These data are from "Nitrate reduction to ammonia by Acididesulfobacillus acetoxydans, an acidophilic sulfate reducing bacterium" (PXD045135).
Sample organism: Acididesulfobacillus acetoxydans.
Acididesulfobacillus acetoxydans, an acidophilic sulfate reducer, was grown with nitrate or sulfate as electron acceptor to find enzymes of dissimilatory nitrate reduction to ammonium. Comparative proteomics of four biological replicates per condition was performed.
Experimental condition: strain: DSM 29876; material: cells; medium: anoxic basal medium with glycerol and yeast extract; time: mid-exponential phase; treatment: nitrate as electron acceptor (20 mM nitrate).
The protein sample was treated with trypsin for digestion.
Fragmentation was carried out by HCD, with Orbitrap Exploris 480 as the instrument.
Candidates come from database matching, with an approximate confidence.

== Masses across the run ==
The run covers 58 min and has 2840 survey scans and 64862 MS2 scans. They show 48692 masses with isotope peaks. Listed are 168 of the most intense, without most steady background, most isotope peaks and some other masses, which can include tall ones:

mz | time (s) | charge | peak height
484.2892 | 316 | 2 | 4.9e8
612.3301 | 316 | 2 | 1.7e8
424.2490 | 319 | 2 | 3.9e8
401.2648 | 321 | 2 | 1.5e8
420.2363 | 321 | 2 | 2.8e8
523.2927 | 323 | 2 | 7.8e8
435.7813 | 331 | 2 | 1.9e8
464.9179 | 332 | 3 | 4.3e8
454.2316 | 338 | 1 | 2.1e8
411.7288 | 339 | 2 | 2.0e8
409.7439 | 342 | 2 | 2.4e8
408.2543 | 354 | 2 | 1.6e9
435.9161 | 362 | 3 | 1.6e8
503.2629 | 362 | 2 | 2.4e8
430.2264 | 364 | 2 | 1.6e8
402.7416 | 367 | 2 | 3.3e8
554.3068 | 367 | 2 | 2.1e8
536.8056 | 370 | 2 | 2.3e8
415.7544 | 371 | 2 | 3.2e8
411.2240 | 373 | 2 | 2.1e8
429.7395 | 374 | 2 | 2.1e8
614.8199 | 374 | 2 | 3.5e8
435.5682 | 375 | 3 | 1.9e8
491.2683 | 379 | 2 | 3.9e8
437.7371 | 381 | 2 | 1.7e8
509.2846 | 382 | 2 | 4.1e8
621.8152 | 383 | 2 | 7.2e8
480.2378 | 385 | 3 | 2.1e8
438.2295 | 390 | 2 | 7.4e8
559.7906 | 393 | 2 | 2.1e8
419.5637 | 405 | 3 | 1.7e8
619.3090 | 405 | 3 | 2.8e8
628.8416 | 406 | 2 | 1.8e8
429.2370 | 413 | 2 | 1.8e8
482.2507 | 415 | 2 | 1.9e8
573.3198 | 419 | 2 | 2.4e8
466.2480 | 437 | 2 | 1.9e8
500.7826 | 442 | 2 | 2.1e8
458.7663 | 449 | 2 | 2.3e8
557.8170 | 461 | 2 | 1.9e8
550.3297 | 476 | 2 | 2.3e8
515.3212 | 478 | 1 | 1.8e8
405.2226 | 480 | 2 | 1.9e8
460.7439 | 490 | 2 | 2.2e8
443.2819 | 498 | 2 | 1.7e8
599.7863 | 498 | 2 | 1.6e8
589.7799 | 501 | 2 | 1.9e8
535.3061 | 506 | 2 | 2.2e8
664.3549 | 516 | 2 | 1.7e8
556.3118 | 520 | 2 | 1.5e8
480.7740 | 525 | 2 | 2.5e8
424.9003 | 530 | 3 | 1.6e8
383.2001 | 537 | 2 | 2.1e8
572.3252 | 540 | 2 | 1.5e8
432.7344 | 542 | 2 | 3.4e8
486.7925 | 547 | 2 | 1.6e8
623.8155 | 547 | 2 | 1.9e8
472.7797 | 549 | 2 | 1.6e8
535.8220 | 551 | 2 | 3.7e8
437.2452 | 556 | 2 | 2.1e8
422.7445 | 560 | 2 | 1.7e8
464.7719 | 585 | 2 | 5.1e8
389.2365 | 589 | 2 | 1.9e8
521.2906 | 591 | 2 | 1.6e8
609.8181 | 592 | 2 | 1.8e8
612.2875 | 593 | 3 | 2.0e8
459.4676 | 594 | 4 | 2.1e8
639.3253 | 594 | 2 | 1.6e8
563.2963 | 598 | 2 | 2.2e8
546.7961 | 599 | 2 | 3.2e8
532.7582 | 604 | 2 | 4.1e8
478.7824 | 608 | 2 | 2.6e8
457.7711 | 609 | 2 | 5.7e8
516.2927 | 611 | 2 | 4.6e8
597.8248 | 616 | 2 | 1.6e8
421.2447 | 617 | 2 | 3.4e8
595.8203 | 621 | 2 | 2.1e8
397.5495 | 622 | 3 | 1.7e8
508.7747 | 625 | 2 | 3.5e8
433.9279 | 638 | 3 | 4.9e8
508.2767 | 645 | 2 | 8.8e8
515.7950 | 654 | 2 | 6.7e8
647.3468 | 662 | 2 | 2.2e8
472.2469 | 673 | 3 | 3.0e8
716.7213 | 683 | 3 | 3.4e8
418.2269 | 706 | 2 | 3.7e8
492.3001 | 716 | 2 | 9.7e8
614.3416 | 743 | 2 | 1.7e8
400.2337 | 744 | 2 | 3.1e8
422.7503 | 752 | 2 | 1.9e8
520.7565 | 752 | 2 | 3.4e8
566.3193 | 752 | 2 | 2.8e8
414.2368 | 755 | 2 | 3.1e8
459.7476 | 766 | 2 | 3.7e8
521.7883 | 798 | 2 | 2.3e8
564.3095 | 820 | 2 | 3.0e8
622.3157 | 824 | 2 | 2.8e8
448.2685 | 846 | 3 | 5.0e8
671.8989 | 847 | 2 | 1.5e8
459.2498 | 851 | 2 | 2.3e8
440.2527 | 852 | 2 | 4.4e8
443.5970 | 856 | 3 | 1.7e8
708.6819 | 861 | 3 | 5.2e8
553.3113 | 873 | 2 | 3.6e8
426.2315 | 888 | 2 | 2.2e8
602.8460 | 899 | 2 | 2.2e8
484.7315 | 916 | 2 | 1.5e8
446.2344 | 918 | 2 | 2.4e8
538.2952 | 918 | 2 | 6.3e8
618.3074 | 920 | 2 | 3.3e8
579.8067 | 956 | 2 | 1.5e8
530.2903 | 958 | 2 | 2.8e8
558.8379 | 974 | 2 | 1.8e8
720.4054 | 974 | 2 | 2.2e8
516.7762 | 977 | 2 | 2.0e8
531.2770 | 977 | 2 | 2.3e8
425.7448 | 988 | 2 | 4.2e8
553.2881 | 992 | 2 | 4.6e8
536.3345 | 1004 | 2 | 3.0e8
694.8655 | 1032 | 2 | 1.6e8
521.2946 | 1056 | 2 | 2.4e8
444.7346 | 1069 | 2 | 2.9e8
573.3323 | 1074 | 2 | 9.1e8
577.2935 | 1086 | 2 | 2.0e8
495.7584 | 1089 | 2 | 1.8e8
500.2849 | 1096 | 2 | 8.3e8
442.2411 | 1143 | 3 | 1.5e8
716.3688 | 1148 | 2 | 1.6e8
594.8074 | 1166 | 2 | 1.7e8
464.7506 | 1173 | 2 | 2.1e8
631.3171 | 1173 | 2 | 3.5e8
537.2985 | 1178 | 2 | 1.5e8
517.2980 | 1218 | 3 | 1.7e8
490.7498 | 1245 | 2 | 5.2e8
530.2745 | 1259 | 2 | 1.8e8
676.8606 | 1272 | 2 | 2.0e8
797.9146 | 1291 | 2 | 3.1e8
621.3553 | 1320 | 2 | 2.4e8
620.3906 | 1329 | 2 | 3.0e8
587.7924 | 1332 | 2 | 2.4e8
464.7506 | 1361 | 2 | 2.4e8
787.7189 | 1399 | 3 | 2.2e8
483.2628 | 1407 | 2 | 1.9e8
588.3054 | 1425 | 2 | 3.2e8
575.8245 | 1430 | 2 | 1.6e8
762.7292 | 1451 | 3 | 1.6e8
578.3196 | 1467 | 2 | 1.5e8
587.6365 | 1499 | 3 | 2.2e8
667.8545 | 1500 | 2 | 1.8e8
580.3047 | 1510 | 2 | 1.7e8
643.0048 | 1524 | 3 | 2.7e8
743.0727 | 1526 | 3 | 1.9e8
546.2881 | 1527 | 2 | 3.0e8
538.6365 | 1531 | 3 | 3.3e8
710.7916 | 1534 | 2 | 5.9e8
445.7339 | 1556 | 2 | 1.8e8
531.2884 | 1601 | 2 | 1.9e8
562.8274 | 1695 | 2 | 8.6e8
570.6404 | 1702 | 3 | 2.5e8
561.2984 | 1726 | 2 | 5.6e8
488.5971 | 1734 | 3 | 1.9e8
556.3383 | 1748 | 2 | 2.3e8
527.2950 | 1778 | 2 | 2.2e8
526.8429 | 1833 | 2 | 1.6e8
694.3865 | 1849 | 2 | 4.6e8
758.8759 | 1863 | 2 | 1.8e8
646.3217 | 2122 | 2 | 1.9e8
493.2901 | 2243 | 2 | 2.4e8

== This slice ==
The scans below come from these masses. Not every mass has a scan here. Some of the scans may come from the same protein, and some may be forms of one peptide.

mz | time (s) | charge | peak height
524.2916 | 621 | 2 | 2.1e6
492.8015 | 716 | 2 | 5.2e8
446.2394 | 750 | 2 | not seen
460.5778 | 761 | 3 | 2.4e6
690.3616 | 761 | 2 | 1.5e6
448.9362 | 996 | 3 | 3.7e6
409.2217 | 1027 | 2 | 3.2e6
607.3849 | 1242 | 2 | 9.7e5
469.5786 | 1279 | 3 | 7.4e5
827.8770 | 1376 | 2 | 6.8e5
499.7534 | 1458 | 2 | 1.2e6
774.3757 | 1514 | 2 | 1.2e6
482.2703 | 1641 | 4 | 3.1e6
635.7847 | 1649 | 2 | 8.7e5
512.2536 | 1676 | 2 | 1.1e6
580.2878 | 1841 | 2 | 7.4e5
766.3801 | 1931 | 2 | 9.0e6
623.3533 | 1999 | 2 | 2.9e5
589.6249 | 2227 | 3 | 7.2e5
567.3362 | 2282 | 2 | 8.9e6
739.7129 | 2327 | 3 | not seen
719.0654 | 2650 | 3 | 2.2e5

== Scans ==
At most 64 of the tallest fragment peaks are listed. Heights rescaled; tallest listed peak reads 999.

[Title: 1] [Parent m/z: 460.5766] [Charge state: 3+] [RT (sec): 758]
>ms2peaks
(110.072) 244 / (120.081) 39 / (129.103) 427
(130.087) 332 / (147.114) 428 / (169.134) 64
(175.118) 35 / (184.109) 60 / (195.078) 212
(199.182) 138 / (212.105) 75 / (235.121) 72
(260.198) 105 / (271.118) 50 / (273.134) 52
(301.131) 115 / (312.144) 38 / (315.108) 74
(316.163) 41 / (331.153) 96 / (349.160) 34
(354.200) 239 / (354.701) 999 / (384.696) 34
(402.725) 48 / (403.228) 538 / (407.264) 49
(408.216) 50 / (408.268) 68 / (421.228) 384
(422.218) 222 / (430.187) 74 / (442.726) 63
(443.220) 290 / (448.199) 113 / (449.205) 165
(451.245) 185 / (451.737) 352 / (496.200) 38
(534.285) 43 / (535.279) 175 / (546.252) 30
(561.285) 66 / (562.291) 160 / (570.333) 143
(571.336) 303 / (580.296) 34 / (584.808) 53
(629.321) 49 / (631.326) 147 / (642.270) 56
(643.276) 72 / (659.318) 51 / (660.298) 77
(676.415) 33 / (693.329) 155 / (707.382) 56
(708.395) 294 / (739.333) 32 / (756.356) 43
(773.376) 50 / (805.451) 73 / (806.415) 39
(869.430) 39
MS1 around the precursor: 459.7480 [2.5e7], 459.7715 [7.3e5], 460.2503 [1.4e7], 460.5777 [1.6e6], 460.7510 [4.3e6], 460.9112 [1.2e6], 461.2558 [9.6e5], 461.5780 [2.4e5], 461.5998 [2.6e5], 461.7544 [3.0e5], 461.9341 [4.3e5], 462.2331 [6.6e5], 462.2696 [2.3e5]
Sequences that fit:
  GGPVTVTHPEMVR | strong
Marked peaks:
ion	m/z
y1	175.118
y5	631.326
y5^2	316.163
y6^2	384.696
y7	869.430
y9^2	535.279
y10^2	584.808
b3	212.105
a3	184.109
imm H	110.072

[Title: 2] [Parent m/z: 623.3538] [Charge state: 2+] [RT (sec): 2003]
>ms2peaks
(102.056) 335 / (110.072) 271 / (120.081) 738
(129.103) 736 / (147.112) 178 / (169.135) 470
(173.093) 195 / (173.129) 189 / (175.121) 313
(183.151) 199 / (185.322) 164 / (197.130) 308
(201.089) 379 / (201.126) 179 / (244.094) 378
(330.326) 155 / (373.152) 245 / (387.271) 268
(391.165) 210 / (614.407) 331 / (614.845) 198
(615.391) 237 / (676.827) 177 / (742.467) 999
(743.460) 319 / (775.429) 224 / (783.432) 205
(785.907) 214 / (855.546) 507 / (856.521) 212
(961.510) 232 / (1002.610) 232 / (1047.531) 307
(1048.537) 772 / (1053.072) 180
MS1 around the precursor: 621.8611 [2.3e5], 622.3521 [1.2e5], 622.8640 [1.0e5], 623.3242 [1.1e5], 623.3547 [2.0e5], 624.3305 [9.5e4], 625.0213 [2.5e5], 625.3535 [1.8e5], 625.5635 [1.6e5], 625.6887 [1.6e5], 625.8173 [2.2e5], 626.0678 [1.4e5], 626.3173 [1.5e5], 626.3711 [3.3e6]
Sequences that fit:
  ENFLQQVVLR | very strong
Marked peaks:
ion	m/z
y1	175.121
y3	387.271
y5	614.407
y6	742.467
y7	855.546
y8	1002.610
b2	244.094
b3	391.165
b3-18	373.152
a1	102.056
p-17^2	614.845
imm F	120.081

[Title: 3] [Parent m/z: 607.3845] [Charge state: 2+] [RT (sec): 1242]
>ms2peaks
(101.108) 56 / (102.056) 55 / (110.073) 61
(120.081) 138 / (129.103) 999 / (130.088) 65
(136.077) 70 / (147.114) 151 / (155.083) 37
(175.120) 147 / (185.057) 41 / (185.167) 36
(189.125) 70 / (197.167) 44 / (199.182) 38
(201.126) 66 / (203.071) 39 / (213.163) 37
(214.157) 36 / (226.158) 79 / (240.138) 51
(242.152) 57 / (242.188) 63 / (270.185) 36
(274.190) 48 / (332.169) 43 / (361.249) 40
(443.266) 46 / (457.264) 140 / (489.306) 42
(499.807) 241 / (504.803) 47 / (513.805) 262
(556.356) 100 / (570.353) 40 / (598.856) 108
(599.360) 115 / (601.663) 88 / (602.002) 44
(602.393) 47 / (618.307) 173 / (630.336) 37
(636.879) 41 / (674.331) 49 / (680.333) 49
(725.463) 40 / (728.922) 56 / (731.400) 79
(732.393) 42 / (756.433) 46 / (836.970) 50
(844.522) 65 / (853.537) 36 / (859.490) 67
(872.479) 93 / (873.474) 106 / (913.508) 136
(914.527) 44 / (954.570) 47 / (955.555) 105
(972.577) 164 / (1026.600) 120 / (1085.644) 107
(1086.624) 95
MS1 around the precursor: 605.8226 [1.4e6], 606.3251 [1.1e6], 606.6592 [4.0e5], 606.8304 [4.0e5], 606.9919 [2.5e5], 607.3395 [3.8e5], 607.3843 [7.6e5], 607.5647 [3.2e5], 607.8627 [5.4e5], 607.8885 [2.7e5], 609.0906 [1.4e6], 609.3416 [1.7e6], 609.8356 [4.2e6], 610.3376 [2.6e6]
Sequences that fit:
  KLQELIQTIK | very strong
Marked peaks:
ion	m/z
y1	147.114
y3	361.249
y4	489.306
y5	602.393
y7	844.522
y8	972.577
b2	242.188
b6	725.463
b8	954.570
y1-18	129.103
y1-17	130.088
y8-17	955.555
a1	101.108
imm E	102.056

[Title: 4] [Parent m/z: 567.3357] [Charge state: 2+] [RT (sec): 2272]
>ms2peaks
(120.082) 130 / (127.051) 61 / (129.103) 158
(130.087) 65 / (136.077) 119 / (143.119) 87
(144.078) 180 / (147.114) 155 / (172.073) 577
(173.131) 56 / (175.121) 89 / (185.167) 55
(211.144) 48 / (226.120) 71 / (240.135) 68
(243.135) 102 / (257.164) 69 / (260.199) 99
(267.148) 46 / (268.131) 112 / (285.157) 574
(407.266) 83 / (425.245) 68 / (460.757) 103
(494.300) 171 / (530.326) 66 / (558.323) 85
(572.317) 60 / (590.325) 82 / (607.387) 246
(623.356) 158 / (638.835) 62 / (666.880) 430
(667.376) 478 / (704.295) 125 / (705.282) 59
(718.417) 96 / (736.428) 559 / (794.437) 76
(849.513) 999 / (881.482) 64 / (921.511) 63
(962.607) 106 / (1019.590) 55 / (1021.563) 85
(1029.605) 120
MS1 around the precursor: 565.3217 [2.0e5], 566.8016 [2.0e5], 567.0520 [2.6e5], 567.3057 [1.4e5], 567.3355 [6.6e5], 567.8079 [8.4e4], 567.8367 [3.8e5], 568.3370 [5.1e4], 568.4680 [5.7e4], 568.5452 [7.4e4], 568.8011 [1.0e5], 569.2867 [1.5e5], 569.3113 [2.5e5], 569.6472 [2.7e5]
Sequences that fit:
  NGLLELSFLK | very strong
Marked peaks:
ion	m/z
y1	147.114
y2	260.199
y3	407.266
y4	494.300
y5	607.387
y6	736.428
y7	849.513
y8	962.607
b2	172.073
b3	285.157
y1-18	129.103
y1-17	130.087
y6-18	718.417
b3-18	267.148
b3-17	268.131
a2	144.078
a3	257.164
int. LE	243.135
imm F	120.082

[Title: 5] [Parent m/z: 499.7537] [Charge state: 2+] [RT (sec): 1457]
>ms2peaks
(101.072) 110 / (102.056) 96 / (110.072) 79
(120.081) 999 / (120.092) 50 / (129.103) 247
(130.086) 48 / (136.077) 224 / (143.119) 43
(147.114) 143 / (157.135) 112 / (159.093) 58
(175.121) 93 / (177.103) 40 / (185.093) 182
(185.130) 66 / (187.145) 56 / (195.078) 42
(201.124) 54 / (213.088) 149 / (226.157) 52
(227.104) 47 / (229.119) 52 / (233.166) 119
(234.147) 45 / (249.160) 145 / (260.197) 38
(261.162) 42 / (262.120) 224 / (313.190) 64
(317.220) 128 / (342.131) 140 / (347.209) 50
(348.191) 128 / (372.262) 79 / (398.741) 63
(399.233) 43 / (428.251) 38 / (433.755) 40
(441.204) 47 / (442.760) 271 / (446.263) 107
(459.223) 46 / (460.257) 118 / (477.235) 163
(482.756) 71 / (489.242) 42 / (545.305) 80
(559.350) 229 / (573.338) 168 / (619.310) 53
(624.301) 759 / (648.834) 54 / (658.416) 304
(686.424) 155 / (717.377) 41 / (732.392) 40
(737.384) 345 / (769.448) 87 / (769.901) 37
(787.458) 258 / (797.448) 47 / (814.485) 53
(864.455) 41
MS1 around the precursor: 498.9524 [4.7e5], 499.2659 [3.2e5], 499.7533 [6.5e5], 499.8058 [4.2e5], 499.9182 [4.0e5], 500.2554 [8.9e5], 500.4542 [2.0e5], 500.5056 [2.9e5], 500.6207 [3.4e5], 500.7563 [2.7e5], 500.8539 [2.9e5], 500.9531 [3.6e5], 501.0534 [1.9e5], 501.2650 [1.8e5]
Sequences that fit:
  GGFLFENSK | very strong
Marked peaks:
ion	m/z
y1	147.114
y2	234.147
y3	348.191
y4	477.235
y5	624.301
y6	737.384
b3	262.120
y1-18	129.103
y1-17	130.086
y4-18	459.223
imm E	102.056
imm F	120.081
Looks chimeric with: ALQILGVER/2 at m/z 499.81, with y1 175.121, b2 185.130, b3 313.190, y4 460.257, y5 573.338, y6 686.424, y7 814.485

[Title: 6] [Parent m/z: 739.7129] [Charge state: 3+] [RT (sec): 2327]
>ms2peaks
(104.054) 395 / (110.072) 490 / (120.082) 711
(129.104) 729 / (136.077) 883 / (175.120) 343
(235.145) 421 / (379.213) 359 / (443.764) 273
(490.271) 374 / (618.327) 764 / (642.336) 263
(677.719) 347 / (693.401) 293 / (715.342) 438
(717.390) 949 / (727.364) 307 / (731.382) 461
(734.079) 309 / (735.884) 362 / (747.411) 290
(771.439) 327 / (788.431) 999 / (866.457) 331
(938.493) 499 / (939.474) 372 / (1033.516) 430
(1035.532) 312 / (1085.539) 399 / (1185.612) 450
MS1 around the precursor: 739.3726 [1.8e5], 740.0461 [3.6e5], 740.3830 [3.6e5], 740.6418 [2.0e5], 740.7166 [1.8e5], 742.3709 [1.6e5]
Sequences that fit:
  YVLQHPAEFVNMAVQDLSR | strong
Marked peaks:
ion	m/z
y1	175.120
y4	490.271
y5	618.327
y6	717.390
y7	788.431
y9	1033.516
b8	938.493
b9	1085.539
b12^2	715.342
a2	235.145
int. LQH	379.213
imm M	104.054
imm H	110.072
imm F	120.082
imm Y	136.077

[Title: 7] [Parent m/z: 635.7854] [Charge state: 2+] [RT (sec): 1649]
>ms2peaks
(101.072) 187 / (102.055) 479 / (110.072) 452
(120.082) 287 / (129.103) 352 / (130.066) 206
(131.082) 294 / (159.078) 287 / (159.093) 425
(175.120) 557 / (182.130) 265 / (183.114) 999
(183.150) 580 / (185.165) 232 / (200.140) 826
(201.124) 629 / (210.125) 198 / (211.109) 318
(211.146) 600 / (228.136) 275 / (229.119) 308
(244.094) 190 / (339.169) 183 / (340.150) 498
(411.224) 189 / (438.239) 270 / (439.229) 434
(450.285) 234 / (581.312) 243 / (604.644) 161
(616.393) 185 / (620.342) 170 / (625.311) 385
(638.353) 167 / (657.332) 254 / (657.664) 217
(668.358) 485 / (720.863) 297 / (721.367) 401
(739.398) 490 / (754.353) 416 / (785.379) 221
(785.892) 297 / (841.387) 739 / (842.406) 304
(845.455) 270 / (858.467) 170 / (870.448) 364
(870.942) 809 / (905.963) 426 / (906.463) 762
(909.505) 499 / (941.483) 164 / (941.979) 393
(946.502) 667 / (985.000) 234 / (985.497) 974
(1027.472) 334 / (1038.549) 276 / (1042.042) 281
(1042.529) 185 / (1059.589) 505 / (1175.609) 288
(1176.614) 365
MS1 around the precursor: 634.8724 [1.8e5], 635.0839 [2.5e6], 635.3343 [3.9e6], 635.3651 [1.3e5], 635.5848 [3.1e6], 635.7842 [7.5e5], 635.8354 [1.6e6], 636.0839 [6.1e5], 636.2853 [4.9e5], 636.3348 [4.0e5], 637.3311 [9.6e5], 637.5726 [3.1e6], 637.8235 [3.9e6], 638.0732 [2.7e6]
Sequences that fit:
  ENWSEWTYR | very strong
Marked peaks:
ion	m/z
y1	175.120
y3	439.229
y4	625.311
y5	754.353
y6	841.387
y7	1027.472
b2	244.094
a1	102.055
imm W	159.093
Looks chimeric with: QVEVLSAAGLEHQHEGLASMFKR/4 at m/z 635.08, with b2 228.136, y3 450.285, y5 668.358, y6 739.398, y8 909.505, y9 1038.549, y10 1175.609

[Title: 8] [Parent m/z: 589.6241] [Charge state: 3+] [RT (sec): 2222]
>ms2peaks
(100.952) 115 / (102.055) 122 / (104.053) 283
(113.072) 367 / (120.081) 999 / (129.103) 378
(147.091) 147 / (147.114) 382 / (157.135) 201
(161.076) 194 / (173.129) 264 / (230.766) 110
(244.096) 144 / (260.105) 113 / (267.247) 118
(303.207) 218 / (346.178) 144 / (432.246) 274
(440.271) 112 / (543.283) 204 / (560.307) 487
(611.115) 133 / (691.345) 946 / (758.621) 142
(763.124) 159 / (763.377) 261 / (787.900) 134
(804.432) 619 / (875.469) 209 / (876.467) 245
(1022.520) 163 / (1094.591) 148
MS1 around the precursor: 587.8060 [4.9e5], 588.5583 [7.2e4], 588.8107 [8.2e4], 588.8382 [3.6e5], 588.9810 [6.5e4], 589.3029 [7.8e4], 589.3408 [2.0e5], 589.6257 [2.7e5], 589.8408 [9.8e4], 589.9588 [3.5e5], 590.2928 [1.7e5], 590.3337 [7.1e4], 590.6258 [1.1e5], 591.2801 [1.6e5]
Sequences that fit:
  GMLNEEAFALMQEGVK | very strong
Marked peaks:
ion	m/z
y1	147.114
y3	303.207
y4	432.246
y5	560.307
y6	691.345
y6^2	346.178
y7	804.432
y8	875.469
y1-18	129.103
y5-17	543.283
a2	161.076
int. NE	244.096
imm E	102.055
imm M	104.053
imm F	120.081

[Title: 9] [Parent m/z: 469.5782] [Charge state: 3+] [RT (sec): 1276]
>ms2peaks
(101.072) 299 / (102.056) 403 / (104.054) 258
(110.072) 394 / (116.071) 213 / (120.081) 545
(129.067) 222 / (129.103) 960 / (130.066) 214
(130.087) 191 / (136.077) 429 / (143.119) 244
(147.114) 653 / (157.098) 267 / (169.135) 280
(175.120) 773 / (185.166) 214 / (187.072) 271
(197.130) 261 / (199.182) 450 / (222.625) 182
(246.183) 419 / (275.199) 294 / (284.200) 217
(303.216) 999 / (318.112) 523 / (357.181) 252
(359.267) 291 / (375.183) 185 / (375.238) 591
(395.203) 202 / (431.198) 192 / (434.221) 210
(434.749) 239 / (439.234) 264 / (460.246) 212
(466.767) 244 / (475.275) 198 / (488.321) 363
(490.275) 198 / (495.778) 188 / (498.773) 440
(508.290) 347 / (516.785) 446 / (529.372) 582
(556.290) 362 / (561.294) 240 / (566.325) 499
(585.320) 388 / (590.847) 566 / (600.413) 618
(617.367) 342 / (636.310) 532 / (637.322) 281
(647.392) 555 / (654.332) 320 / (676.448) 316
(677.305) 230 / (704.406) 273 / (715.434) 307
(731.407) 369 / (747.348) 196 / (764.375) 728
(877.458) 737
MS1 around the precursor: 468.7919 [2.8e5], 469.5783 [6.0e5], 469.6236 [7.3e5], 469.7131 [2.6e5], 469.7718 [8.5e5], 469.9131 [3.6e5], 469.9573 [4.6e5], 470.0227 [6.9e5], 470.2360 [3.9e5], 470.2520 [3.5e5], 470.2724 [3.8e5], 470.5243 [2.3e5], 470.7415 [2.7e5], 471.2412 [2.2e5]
Sequences that fit:
  VGEMIIQSMDKR | very strong
Marked peaks:
ion	m/z
y1	175.120
y2	303.216
y5	636.310
y6	764.375
y7	877.458
y7^2	439.234
y8^2	495.778
y9^2	561.294
y11^2	654.332
b2	157.098
y6-17	747.348
a2	129.103
int. GEM	318.112
int. GEMI	431.198
imm Q	101.072
imm E	102.056
imm M	104.054
Looks chimeric with: EKHIPVVEQTDAGLLVK/4 at m/z 469.77, with y1 147.114, y2 246.183, y3 359.267, b3 395.203, b4 508.290, y5 529.372, y6 600.413, y7 715.434

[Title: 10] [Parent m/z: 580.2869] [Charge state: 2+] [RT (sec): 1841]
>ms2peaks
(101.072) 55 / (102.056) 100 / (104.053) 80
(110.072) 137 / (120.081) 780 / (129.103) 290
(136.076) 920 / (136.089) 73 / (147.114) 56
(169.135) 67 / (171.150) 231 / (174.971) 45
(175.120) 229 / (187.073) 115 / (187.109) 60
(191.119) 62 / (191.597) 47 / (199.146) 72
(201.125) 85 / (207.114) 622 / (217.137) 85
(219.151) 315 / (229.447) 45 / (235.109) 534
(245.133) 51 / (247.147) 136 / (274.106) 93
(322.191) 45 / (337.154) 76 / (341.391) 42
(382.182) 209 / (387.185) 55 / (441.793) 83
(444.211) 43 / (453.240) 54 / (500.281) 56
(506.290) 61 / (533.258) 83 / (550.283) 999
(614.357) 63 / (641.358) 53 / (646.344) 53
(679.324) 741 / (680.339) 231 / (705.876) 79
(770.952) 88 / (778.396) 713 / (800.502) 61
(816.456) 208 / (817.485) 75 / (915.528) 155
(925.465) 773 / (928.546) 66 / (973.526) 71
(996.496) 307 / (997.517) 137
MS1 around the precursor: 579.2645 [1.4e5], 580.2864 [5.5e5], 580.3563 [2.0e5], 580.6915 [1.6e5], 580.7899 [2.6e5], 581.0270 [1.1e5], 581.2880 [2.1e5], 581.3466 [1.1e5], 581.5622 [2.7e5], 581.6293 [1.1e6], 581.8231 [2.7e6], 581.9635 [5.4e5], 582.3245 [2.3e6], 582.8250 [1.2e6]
Sequences that fit:
  YAFVEPMFR | very strong
Marked peaks:
ion	m/z
y1	175.120
y2	322.191
y4	550.283
y5	679.324
y6	778.396
y7	925.465
y8	996.496
b2	235.109
b3	382.182
y4-17	533.258
a2	207.114
int. FV-28	219.151
int. FV	247.147
imm E	102.056
imm M	104.053
imm F	120.081
imm Y	136.076

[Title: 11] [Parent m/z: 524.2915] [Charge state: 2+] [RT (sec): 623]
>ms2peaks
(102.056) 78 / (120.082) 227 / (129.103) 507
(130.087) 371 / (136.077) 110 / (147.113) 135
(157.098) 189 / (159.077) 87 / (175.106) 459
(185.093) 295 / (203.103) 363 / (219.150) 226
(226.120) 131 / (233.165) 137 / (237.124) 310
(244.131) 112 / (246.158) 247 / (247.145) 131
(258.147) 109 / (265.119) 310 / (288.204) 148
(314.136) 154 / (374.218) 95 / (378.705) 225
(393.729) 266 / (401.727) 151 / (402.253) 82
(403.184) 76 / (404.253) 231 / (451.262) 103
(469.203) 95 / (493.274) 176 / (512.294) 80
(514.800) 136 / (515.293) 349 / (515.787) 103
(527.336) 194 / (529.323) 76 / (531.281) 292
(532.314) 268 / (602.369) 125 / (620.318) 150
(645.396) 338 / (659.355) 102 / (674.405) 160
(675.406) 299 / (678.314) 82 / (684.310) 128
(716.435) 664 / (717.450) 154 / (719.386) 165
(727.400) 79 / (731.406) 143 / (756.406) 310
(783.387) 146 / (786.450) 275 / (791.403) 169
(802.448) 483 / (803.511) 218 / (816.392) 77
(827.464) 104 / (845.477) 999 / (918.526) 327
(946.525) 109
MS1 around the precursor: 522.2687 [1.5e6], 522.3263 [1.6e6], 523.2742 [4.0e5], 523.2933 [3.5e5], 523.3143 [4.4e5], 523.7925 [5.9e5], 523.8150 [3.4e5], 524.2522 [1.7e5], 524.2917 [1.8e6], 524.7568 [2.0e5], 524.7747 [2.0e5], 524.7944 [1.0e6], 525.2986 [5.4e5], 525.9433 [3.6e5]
Sequences that fit:
  TTEAIQSGLK | very strong
Marked peaks:
ion	m/z
y1	147.113
y4	404.253
y5	532.314
y6	645.396
y7	716.435
y8	845.477
y9	946.525
b2	203.103
b4	403.184
y1-18	129.103
y1-17	130.087
y5-17^2	258.147
y8-18	827.464
b2-18	185.093
b3-18	314.136
a2	175.106
imm E	102.056

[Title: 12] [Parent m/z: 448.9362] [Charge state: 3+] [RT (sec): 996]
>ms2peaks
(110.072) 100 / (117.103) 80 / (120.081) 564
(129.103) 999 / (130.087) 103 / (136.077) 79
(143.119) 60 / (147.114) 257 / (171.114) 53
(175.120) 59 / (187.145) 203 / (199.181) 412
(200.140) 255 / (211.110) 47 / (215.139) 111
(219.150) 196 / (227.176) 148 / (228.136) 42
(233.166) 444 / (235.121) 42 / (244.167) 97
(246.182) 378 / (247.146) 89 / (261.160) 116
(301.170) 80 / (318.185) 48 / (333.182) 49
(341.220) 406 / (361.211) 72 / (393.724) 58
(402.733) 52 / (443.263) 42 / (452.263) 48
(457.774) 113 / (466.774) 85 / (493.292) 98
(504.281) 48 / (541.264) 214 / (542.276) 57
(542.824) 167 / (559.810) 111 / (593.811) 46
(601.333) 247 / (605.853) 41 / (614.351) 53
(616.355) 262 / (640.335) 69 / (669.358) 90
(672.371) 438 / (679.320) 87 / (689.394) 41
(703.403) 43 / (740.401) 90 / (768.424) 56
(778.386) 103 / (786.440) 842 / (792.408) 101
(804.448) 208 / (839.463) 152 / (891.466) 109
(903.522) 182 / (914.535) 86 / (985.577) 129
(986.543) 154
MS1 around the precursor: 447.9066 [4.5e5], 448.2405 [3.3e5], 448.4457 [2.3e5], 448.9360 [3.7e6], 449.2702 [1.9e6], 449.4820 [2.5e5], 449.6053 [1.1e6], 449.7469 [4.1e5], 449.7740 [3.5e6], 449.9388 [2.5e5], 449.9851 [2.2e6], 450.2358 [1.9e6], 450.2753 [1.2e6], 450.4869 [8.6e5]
Sequences that fit:
  IFVAKPNTIDVK | very strong
Marked peaks:
ion	m/z
y1	147.114
y2	246.182
y3	361.211
y6	689.394
y7	786.440
y7^2	393.724
y8	914.535
y8^2	457.774
y9	985.577
y9^2	493.292
y10^2	542.824
y11^2	616.355
b2	261.160
y1-18	129.103
y1-17	130.087
y6-17	672.371
y7-18	768.424
a2	233.166
p-17^3	443.263
int. FVA	318.185
int. PNTID	541.264
int. PNTIDV	640.335
imm F	120.081

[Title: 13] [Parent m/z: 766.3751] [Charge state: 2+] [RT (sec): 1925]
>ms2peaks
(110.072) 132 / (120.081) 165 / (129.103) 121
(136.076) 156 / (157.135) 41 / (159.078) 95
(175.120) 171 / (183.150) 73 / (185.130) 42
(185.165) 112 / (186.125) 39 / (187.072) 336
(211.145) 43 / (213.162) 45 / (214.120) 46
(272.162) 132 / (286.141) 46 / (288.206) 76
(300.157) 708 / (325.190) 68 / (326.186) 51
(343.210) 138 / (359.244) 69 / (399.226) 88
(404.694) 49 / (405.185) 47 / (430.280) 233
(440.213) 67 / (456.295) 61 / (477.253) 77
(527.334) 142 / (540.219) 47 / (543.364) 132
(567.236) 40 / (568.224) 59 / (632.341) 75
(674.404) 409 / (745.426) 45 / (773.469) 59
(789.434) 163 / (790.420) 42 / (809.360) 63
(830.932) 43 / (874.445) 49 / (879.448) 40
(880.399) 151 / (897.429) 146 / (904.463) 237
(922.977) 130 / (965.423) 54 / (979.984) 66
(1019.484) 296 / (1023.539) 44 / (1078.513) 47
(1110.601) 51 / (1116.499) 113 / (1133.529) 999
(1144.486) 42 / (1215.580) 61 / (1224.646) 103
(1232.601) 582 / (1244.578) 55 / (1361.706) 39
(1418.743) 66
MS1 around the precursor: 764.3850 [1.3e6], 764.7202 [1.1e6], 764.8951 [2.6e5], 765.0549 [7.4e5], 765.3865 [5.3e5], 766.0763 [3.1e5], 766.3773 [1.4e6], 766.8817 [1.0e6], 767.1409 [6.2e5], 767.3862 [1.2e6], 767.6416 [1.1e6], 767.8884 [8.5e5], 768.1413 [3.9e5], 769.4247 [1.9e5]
Sequences that fit:
  DAIVNDDDMIAALR | very strong
Marked peaks:
ion	m/z
y1	175.120
y2	288.206
y3	359.244
y4	430.280
y5	543.364
y6	674.404
y7	789.434
y8	904.463
y9	1019.484
y10	1133.529
y11	1232.601
b2	187.072
b3	300.157
b4	399.226
y10-17	1116.499
y11-17	1215.580
a2	159.078
a3	272.162
int. AI-28	157.135
int. AI	185.130
int. IV-28	185.165
int. VN-28	186.125
int. IV	213.162
int. VN	214.120
Looks chimeric with: QGDFHIGAAPINPSELGHNSSYVFALPAR/4 at m/z 767.14, with y3 343.210, y4 456.295, y5 527.334, y7 773.469, b9 897.429, y10 1110.601, y11 1224.646, y12 1361.706

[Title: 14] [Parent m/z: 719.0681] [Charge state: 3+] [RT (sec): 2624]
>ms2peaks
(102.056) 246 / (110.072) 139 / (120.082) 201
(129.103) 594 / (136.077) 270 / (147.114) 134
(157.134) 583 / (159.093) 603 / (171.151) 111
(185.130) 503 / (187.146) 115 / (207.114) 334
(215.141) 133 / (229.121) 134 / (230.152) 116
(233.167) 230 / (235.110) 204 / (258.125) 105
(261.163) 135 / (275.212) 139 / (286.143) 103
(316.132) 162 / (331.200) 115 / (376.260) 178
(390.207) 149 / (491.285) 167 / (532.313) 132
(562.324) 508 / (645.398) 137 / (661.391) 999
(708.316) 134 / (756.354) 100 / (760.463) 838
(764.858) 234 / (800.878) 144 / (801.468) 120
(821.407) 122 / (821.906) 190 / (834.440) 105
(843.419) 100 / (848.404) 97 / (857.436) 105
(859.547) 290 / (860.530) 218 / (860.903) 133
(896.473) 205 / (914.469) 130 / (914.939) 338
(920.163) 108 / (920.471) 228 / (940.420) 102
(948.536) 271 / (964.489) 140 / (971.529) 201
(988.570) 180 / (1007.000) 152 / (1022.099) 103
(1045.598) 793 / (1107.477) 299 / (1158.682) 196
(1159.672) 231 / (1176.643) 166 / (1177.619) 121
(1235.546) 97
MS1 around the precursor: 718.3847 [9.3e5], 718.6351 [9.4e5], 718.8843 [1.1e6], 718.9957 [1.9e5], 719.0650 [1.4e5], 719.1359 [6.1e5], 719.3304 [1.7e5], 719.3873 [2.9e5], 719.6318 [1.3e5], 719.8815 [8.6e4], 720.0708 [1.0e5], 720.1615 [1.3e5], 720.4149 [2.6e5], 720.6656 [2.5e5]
Sequences that fit: none found

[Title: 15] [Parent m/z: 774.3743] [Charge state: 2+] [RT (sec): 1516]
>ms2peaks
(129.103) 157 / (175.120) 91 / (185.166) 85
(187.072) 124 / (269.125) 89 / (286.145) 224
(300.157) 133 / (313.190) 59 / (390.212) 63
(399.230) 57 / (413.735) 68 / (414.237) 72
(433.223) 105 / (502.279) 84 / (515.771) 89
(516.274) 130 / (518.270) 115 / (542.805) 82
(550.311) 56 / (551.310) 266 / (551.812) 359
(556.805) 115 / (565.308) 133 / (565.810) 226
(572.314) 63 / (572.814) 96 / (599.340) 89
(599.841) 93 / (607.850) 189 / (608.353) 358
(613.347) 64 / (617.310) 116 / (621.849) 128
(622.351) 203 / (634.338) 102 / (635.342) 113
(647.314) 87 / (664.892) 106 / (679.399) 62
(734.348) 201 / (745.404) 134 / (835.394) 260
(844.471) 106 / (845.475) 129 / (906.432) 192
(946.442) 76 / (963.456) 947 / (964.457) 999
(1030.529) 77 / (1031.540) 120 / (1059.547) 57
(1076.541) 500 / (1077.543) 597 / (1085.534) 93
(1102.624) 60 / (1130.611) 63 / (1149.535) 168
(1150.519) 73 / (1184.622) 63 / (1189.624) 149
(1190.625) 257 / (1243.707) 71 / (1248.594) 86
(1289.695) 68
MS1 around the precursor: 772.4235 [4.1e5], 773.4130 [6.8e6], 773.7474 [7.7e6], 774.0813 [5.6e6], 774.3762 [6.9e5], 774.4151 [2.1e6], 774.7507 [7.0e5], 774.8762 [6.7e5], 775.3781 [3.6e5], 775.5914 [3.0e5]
Relative to scan 13, this peptide measures about 16.00 Da heavier. Recurring here: scan 13's b2, b3, b4 and y1. Moved by the same mass: scan 13's y10 to 1149.535, y11 to 1248.594.
Sequences that fit:
  DAIVNDDDM(ox)IAALR | strong
Marked peaks:
ion	m/z
y1	175.120
y10	1149.535
y11	1248.594
b2	187.072
b3	300.157
b4	399.230
y10-64	1085.534
Looks chimeric with: ERFPSKVGEVILGATSEQGGTR/3 at m/z 773.41, with y4 390.212, b3 433.223, y5 518.270, b5 617.310, y6 647.314, y7 734.348, b6 745.404, y8 835.394, b7 844.471, y9 906.432, y10 963.456, y11 1076.541, y12 1189.624

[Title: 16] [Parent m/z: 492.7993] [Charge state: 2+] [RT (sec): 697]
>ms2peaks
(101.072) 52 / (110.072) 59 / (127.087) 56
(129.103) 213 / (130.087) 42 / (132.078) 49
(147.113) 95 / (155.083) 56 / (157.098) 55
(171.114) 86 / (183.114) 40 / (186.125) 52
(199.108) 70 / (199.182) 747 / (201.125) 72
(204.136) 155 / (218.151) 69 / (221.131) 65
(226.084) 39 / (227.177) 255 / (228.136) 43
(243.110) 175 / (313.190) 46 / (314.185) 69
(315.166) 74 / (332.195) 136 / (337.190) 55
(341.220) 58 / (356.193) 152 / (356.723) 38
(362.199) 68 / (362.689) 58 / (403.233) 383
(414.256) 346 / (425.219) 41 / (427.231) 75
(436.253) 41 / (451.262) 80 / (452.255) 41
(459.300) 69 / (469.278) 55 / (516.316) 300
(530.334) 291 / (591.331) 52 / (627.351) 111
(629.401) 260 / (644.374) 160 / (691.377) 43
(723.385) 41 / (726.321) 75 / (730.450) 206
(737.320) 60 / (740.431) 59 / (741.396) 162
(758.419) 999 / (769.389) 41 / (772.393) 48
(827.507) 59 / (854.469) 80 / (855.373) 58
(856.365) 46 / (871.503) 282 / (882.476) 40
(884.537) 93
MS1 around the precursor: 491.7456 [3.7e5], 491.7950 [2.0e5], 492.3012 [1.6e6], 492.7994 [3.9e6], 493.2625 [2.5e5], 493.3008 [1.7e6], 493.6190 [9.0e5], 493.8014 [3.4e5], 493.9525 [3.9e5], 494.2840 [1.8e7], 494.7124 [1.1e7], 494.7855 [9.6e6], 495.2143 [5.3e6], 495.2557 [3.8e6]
Sequences that fit:
  ILNQIAQGK | very strong
Marked peaks:
ion	m/z
y1	147.113
y2	204.136
y3	332.195
y4	403.233
y5	516.316
y6	644.374
y7	758.419
y8	871.503
y8^2	436.253
b2	227.177
b3	341.220
b4	469.278
y1-18	129.103
y1-17	130.087
y2-18	186.125
y3-18	314.185
y3-17	315.166
y6-17	627.351
y7-17	741.396
y8-17	854.469
b4-17	452.255
a2	199.182
int. LN	228.136
int. NQ	243.110
int. QIA	313.190
int. LNQ	356.193
int. NQIA	427.231
imm Q	101.072
Looks chimeric with: VGPTVAAAVAK/2 at m/z 492.30, with b2 157.098, y2 218.151, y6 530.334, y7 629.401, y8 730.450, y9 827.507

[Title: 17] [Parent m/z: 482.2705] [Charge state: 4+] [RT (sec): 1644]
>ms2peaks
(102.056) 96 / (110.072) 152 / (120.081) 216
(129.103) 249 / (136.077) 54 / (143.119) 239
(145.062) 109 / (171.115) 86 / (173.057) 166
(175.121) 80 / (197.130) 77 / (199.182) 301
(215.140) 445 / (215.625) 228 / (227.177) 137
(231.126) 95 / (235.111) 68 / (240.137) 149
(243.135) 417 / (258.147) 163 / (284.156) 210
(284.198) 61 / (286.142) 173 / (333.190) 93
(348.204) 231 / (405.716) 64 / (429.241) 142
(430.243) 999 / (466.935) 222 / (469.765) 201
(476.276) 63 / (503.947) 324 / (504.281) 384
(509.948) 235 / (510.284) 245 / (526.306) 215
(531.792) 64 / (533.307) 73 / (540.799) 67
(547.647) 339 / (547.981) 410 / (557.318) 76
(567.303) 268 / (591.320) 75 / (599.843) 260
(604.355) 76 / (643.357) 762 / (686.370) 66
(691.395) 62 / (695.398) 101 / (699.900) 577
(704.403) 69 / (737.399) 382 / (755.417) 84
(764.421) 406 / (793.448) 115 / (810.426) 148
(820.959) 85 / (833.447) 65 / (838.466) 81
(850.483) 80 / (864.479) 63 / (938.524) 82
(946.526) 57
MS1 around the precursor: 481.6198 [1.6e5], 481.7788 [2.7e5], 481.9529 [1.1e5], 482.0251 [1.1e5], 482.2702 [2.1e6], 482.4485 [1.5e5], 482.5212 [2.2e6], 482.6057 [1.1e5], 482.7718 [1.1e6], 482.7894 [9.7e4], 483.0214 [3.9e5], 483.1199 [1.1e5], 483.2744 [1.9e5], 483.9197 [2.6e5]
Sequences that fit:
  N(deam)GLLELSFLKDKHPSAR | strong
Marked peaks:
ion	m/z
y1	175.121
y3	333.190
y4	430.243
y4^2	215.625
y5	567.303
y5^2	284.156
y6	695.398
y6^2	348.204
y7	810.426
y7^2	405.716
y8	938.524
y8^2	469.765
y9^2	526.306
y10^2	599.843
y11^2	643.357
y11^3	429.241
y12^2	699.900
y12^3	466.935
y13^2	764.421
y13^3	509.948
y14^2	820.959
y14^3	547.647
y16^3	604.355
b2	173.057
b3	286.142
y12-17^2	691.395
y13-18^2	755.417
a2	145.062
a3	258.147
int. GL-28	143.119
int. GL	171.115
int. LL-28	199.182
int. LE-28	215.140
int. LL	227.177
int. SF	235.111
int. LE	243.135
int. GLL	284.198
int. FLKD	504.281
imm E	102.056
imm H	110.072
imm F	120.081
y13^3 isotope	510.284
y14^3 isotope	547.981

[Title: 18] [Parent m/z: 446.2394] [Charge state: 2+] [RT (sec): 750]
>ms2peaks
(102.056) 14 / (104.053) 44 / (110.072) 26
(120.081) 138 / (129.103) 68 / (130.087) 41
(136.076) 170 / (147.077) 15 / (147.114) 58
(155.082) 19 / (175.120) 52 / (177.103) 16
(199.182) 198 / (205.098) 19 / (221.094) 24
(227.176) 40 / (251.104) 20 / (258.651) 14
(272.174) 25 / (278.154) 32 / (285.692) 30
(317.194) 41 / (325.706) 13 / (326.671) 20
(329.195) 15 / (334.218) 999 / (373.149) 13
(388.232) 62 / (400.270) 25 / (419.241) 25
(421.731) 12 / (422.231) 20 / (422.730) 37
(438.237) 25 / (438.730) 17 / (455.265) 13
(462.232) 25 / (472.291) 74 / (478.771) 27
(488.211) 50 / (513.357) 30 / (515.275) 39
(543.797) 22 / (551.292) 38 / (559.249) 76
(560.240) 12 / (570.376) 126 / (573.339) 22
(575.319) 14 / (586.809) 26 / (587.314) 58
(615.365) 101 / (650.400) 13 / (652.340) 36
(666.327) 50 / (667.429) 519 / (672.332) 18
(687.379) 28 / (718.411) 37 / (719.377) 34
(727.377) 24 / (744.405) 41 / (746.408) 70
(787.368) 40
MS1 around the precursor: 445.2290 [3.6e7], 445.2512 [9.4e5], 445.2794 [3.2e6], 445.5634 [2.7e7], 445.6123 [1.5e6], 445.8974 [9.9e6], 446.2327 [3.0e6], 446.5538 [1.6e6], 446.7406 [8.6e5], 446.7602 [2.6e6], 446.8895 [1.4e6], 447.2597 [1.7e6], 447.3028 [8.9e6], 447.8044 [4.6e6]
Sequences that fit:
  FGNTPLSR | strong
Marked peaks:
ion	m/z
y1	175.120
y4	472.291
y5	573.339
y6	687.379
y7	744.405
b2	205.098
y4-17	455.265
y7-17	727.377
a2	177.103
imm F	120.081

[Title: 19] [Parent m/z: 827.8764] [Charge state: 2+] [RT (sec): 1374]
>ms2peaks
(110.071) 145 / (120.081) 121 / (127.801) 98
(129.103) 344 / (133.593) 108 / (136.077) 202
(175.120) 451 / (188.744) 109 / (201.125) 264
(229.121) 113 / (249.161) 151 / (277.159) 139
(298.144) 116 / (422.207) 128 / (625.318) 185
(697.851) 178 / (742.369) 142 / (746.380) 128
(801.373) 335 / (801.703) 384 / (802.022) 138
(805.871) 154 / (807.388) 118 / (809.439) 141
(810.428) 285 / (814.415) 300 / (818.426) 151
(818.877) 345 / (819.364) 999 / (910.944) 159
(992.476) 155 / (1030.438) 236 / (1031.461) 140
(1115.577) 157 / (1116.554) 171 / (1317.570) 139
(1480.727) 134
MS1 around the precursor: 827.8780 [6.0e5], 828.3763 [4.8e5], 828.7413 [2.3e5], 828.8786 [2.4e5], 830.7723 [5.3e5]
Sequences that fit:
  NGGRENWSEWTYR | strong
Marked peaks:
ion	m/z
y1	175.120
y4	625.318
b9	1030.438
b11	1317.570
y3-17	422.207
p-18^2	818.877
p-17^2	819.364
imm Y	136.077

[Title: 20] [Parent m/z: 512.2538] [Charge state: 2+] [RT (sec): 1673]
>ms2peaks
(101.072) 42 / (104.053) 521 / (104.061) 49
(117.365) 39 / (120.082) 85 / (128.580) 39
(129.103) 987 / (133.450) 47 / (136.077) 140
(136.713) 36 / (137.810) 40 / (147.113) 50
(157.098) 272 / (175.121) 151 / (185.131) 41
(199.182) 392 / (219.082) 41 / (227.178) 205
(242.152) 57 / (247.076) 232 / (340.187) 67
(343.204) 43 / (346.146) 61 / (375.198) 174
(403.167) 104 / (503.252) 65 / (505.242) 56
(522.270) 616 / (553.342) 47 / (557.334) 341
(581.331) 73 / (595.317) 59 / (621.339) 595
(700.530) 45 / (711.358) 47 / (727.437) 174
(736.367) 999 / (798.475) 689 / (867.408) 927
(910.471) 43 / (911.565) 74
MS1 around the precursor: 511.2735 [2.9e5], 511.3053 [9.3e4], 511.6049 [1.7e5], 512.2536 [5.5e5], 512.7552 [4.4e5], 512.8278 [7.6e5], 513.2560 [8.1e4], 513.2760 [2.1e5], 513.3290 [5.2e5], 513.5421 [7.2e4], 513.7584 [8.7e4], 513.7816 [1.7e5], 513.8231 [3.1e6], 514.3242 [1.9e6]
Sequences that fit:
  GVMDVFAER | very strong
Marked peaks:
ion	m/z
y1	175.121
y3	375.198
y4	522.270
y5	621.339
y6	736.367
y7	867.408
b2	157.098
b4	403.167
y4-17	505.242
a2	129.103
p-18^2	503.252
int. MD-28	219.082
int. MD	247.076
int. VMD	346.146
imm M	104.053
imm F	120.082

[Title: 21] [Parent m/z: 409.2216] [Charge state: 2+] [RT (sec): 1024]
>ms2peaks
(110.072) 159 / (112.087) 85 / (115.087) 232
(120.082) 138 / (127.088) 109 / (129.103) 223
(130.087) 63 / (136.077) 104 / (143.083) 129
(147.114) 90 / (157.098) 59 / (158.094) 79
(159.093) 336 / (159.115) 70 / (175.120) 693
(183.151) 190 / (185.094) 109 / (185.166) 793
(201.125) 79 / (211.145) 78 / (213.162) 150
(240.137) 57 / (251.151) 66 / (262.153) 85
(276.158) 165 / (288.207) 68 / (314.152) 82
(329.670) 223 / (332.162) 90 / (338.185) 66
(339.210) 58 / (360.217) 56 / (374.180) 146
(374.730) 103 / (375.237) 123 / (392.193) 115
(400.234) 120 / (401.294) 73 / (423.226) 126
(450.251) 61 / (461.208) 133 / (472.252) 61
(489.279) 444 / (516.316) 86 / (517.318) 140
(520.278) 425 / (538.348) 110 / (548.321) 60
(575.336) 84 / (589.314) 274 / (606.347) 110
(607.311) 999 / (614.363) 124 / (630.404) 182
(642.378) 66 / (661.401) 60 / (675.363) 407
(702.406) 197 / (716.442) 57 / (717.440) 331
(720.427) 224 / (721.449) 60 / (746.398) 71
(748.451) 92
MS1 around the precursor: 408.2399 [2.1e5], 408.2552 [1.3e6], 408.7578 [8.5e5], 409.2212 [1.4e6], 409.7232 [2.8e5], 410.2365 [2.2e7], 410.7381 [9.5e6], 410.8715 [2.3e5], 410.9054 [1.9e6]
Sequences that fit:
  AAWNLSR | very strong
Marked peaks:
ion	m/z
y1	175.120
y2	262.153
y3	375.237
y4	489.279
y5	675.363
y5^2	338.185
y6	746.398
b2	143.083
y1-17	158.094
y4-17	472.252
y5-17^2	329.670
a2	115.087
imm R-17	112.087
imm W	159.093

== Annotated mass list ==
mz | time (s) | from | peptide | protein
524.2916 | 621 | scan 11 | TTEAIQSGLK | ATPase (A0A8S0W1J7)
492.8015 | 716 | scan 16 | ILNQIAQGK | ATPase (A0A8S0W1J7)
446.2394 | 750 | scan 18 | FGNTPLSR | Sugar isomerase (SIS) (A0A8S0XCB1)
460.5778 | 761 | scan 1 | GGPVTVTHPEMVR | Capsular polysaccharide biosynthesis protein CapD (A0A8S0W1N8)
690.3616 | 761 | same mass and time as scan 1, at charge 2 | GGPVTVTHPEMVR | Capsular polysaccharide biosynthesis protein CapD (A0A8S0W1N8)
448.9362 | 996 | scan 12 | IFVAKPNTIDVK | Capsular polysaccharide biosynthesis protein CapD (A0A8S0W1N8)
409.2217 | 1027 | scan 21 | AAWNLSR | D-3-phosphoglycerate dehydrogenase (A0A8S0XAA9)
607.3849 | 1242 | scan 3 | KLQELIQTIK | Capsular polysaccharide biosynthesis protein CapD (A0A8S0W1N8)
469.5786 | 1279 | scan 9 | VGEMIIQSMDKR | Capsular polysaccharide biosynthesis protein CapD (A0A8S0W1N8)
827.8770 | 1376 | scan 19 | NGGRENWSEWTYR | Hsp20/alpha crystallin family (A0A8S0X6J1)
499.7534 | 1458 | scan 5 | GGFLFENSK | FAD dependent oxidoreductase (A0A8S0W4I1)
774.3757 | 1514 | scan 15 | DAIVNDDDM(ox)IAALR | D-3-phosphoglycerate dehydrogenase (A0A8S0XAA9)
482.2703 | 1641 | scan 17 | N(deam)GLLELSFLKDKHPSAR | Hsp20/alpha crystallin family (A0A8S0X6J1)
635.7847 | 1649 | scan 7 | ENWSEWTYR | Hsp20/alpha crystallin family (A0A8S0X6J1)
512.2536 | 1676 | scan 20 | GVMDVFAER | HTH-type transcriptional repressor PurR (A0A8S0Y318)
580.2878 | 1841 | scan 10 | YAFVEPMFR | ATPase (A0A8S0W1J7)
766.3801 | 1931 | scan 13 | DAIVNDDDMIAALR | D-3-phosphoglycerate dehydrogenase (A0A8S0XAA9)
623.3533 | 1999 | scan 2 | ENFLQQVVLR | ATPase (A0A8S0W1J7)
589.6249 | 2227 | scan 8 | GMLNEEAFALMQEGVK | D-3-phosphoglycerate dehydrogenase (A0A8S0XAA9)
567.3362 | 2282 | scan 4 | NGLLELSFLK | Hsp20/alpha crystallin family (A0A8S0X6J1)
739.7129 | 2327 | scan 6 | YVLQHPAEFVNMAVQDLSR | Sugar isomerase (SIS) (A0A8S0XCB1)
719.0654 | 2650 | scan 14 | no label | -

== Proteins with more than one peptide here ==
- Scans 1, 3, 9 and 12: 4 peptides of Capsular polysaccharide biosynthesis protein CapD (DEACI_0264, A0A8S0W1N8). These scans cover residues 422-433, 464-476 and 562-583 of its 623 residues.
- Scans 2, 10, 11 and 16: 4 peptides of ATPase (DEACI_0020, A0A8S0W1J7). These scans cover residues 21-30, 97-106, 314-322 and 355-363 of its 373 residues.
- Scans 4, 7, 17 and 19: 4 peptides of Hsp20/alpha crystallin family (DEACI_1745, A0A8S0X6J1). These scans cover residues 24-36 and 119-135 of its 142 residues.
- Scans 6 and 18: 2 peptides of Sugar isomerase (SIS) (DEACI_1992, A0A8S0XCB1). These scans cover residues 29-47 and 216-223 of its 285 residues.
- Scans 8, 13, 15 and 21: 3 peptides of D-3-phosphoglycerate dehydrogenase (DEACI_0272, A0A8S0XAA9). These scans cover residues 172-178, 208-223 and 230-243 of its 387 residues.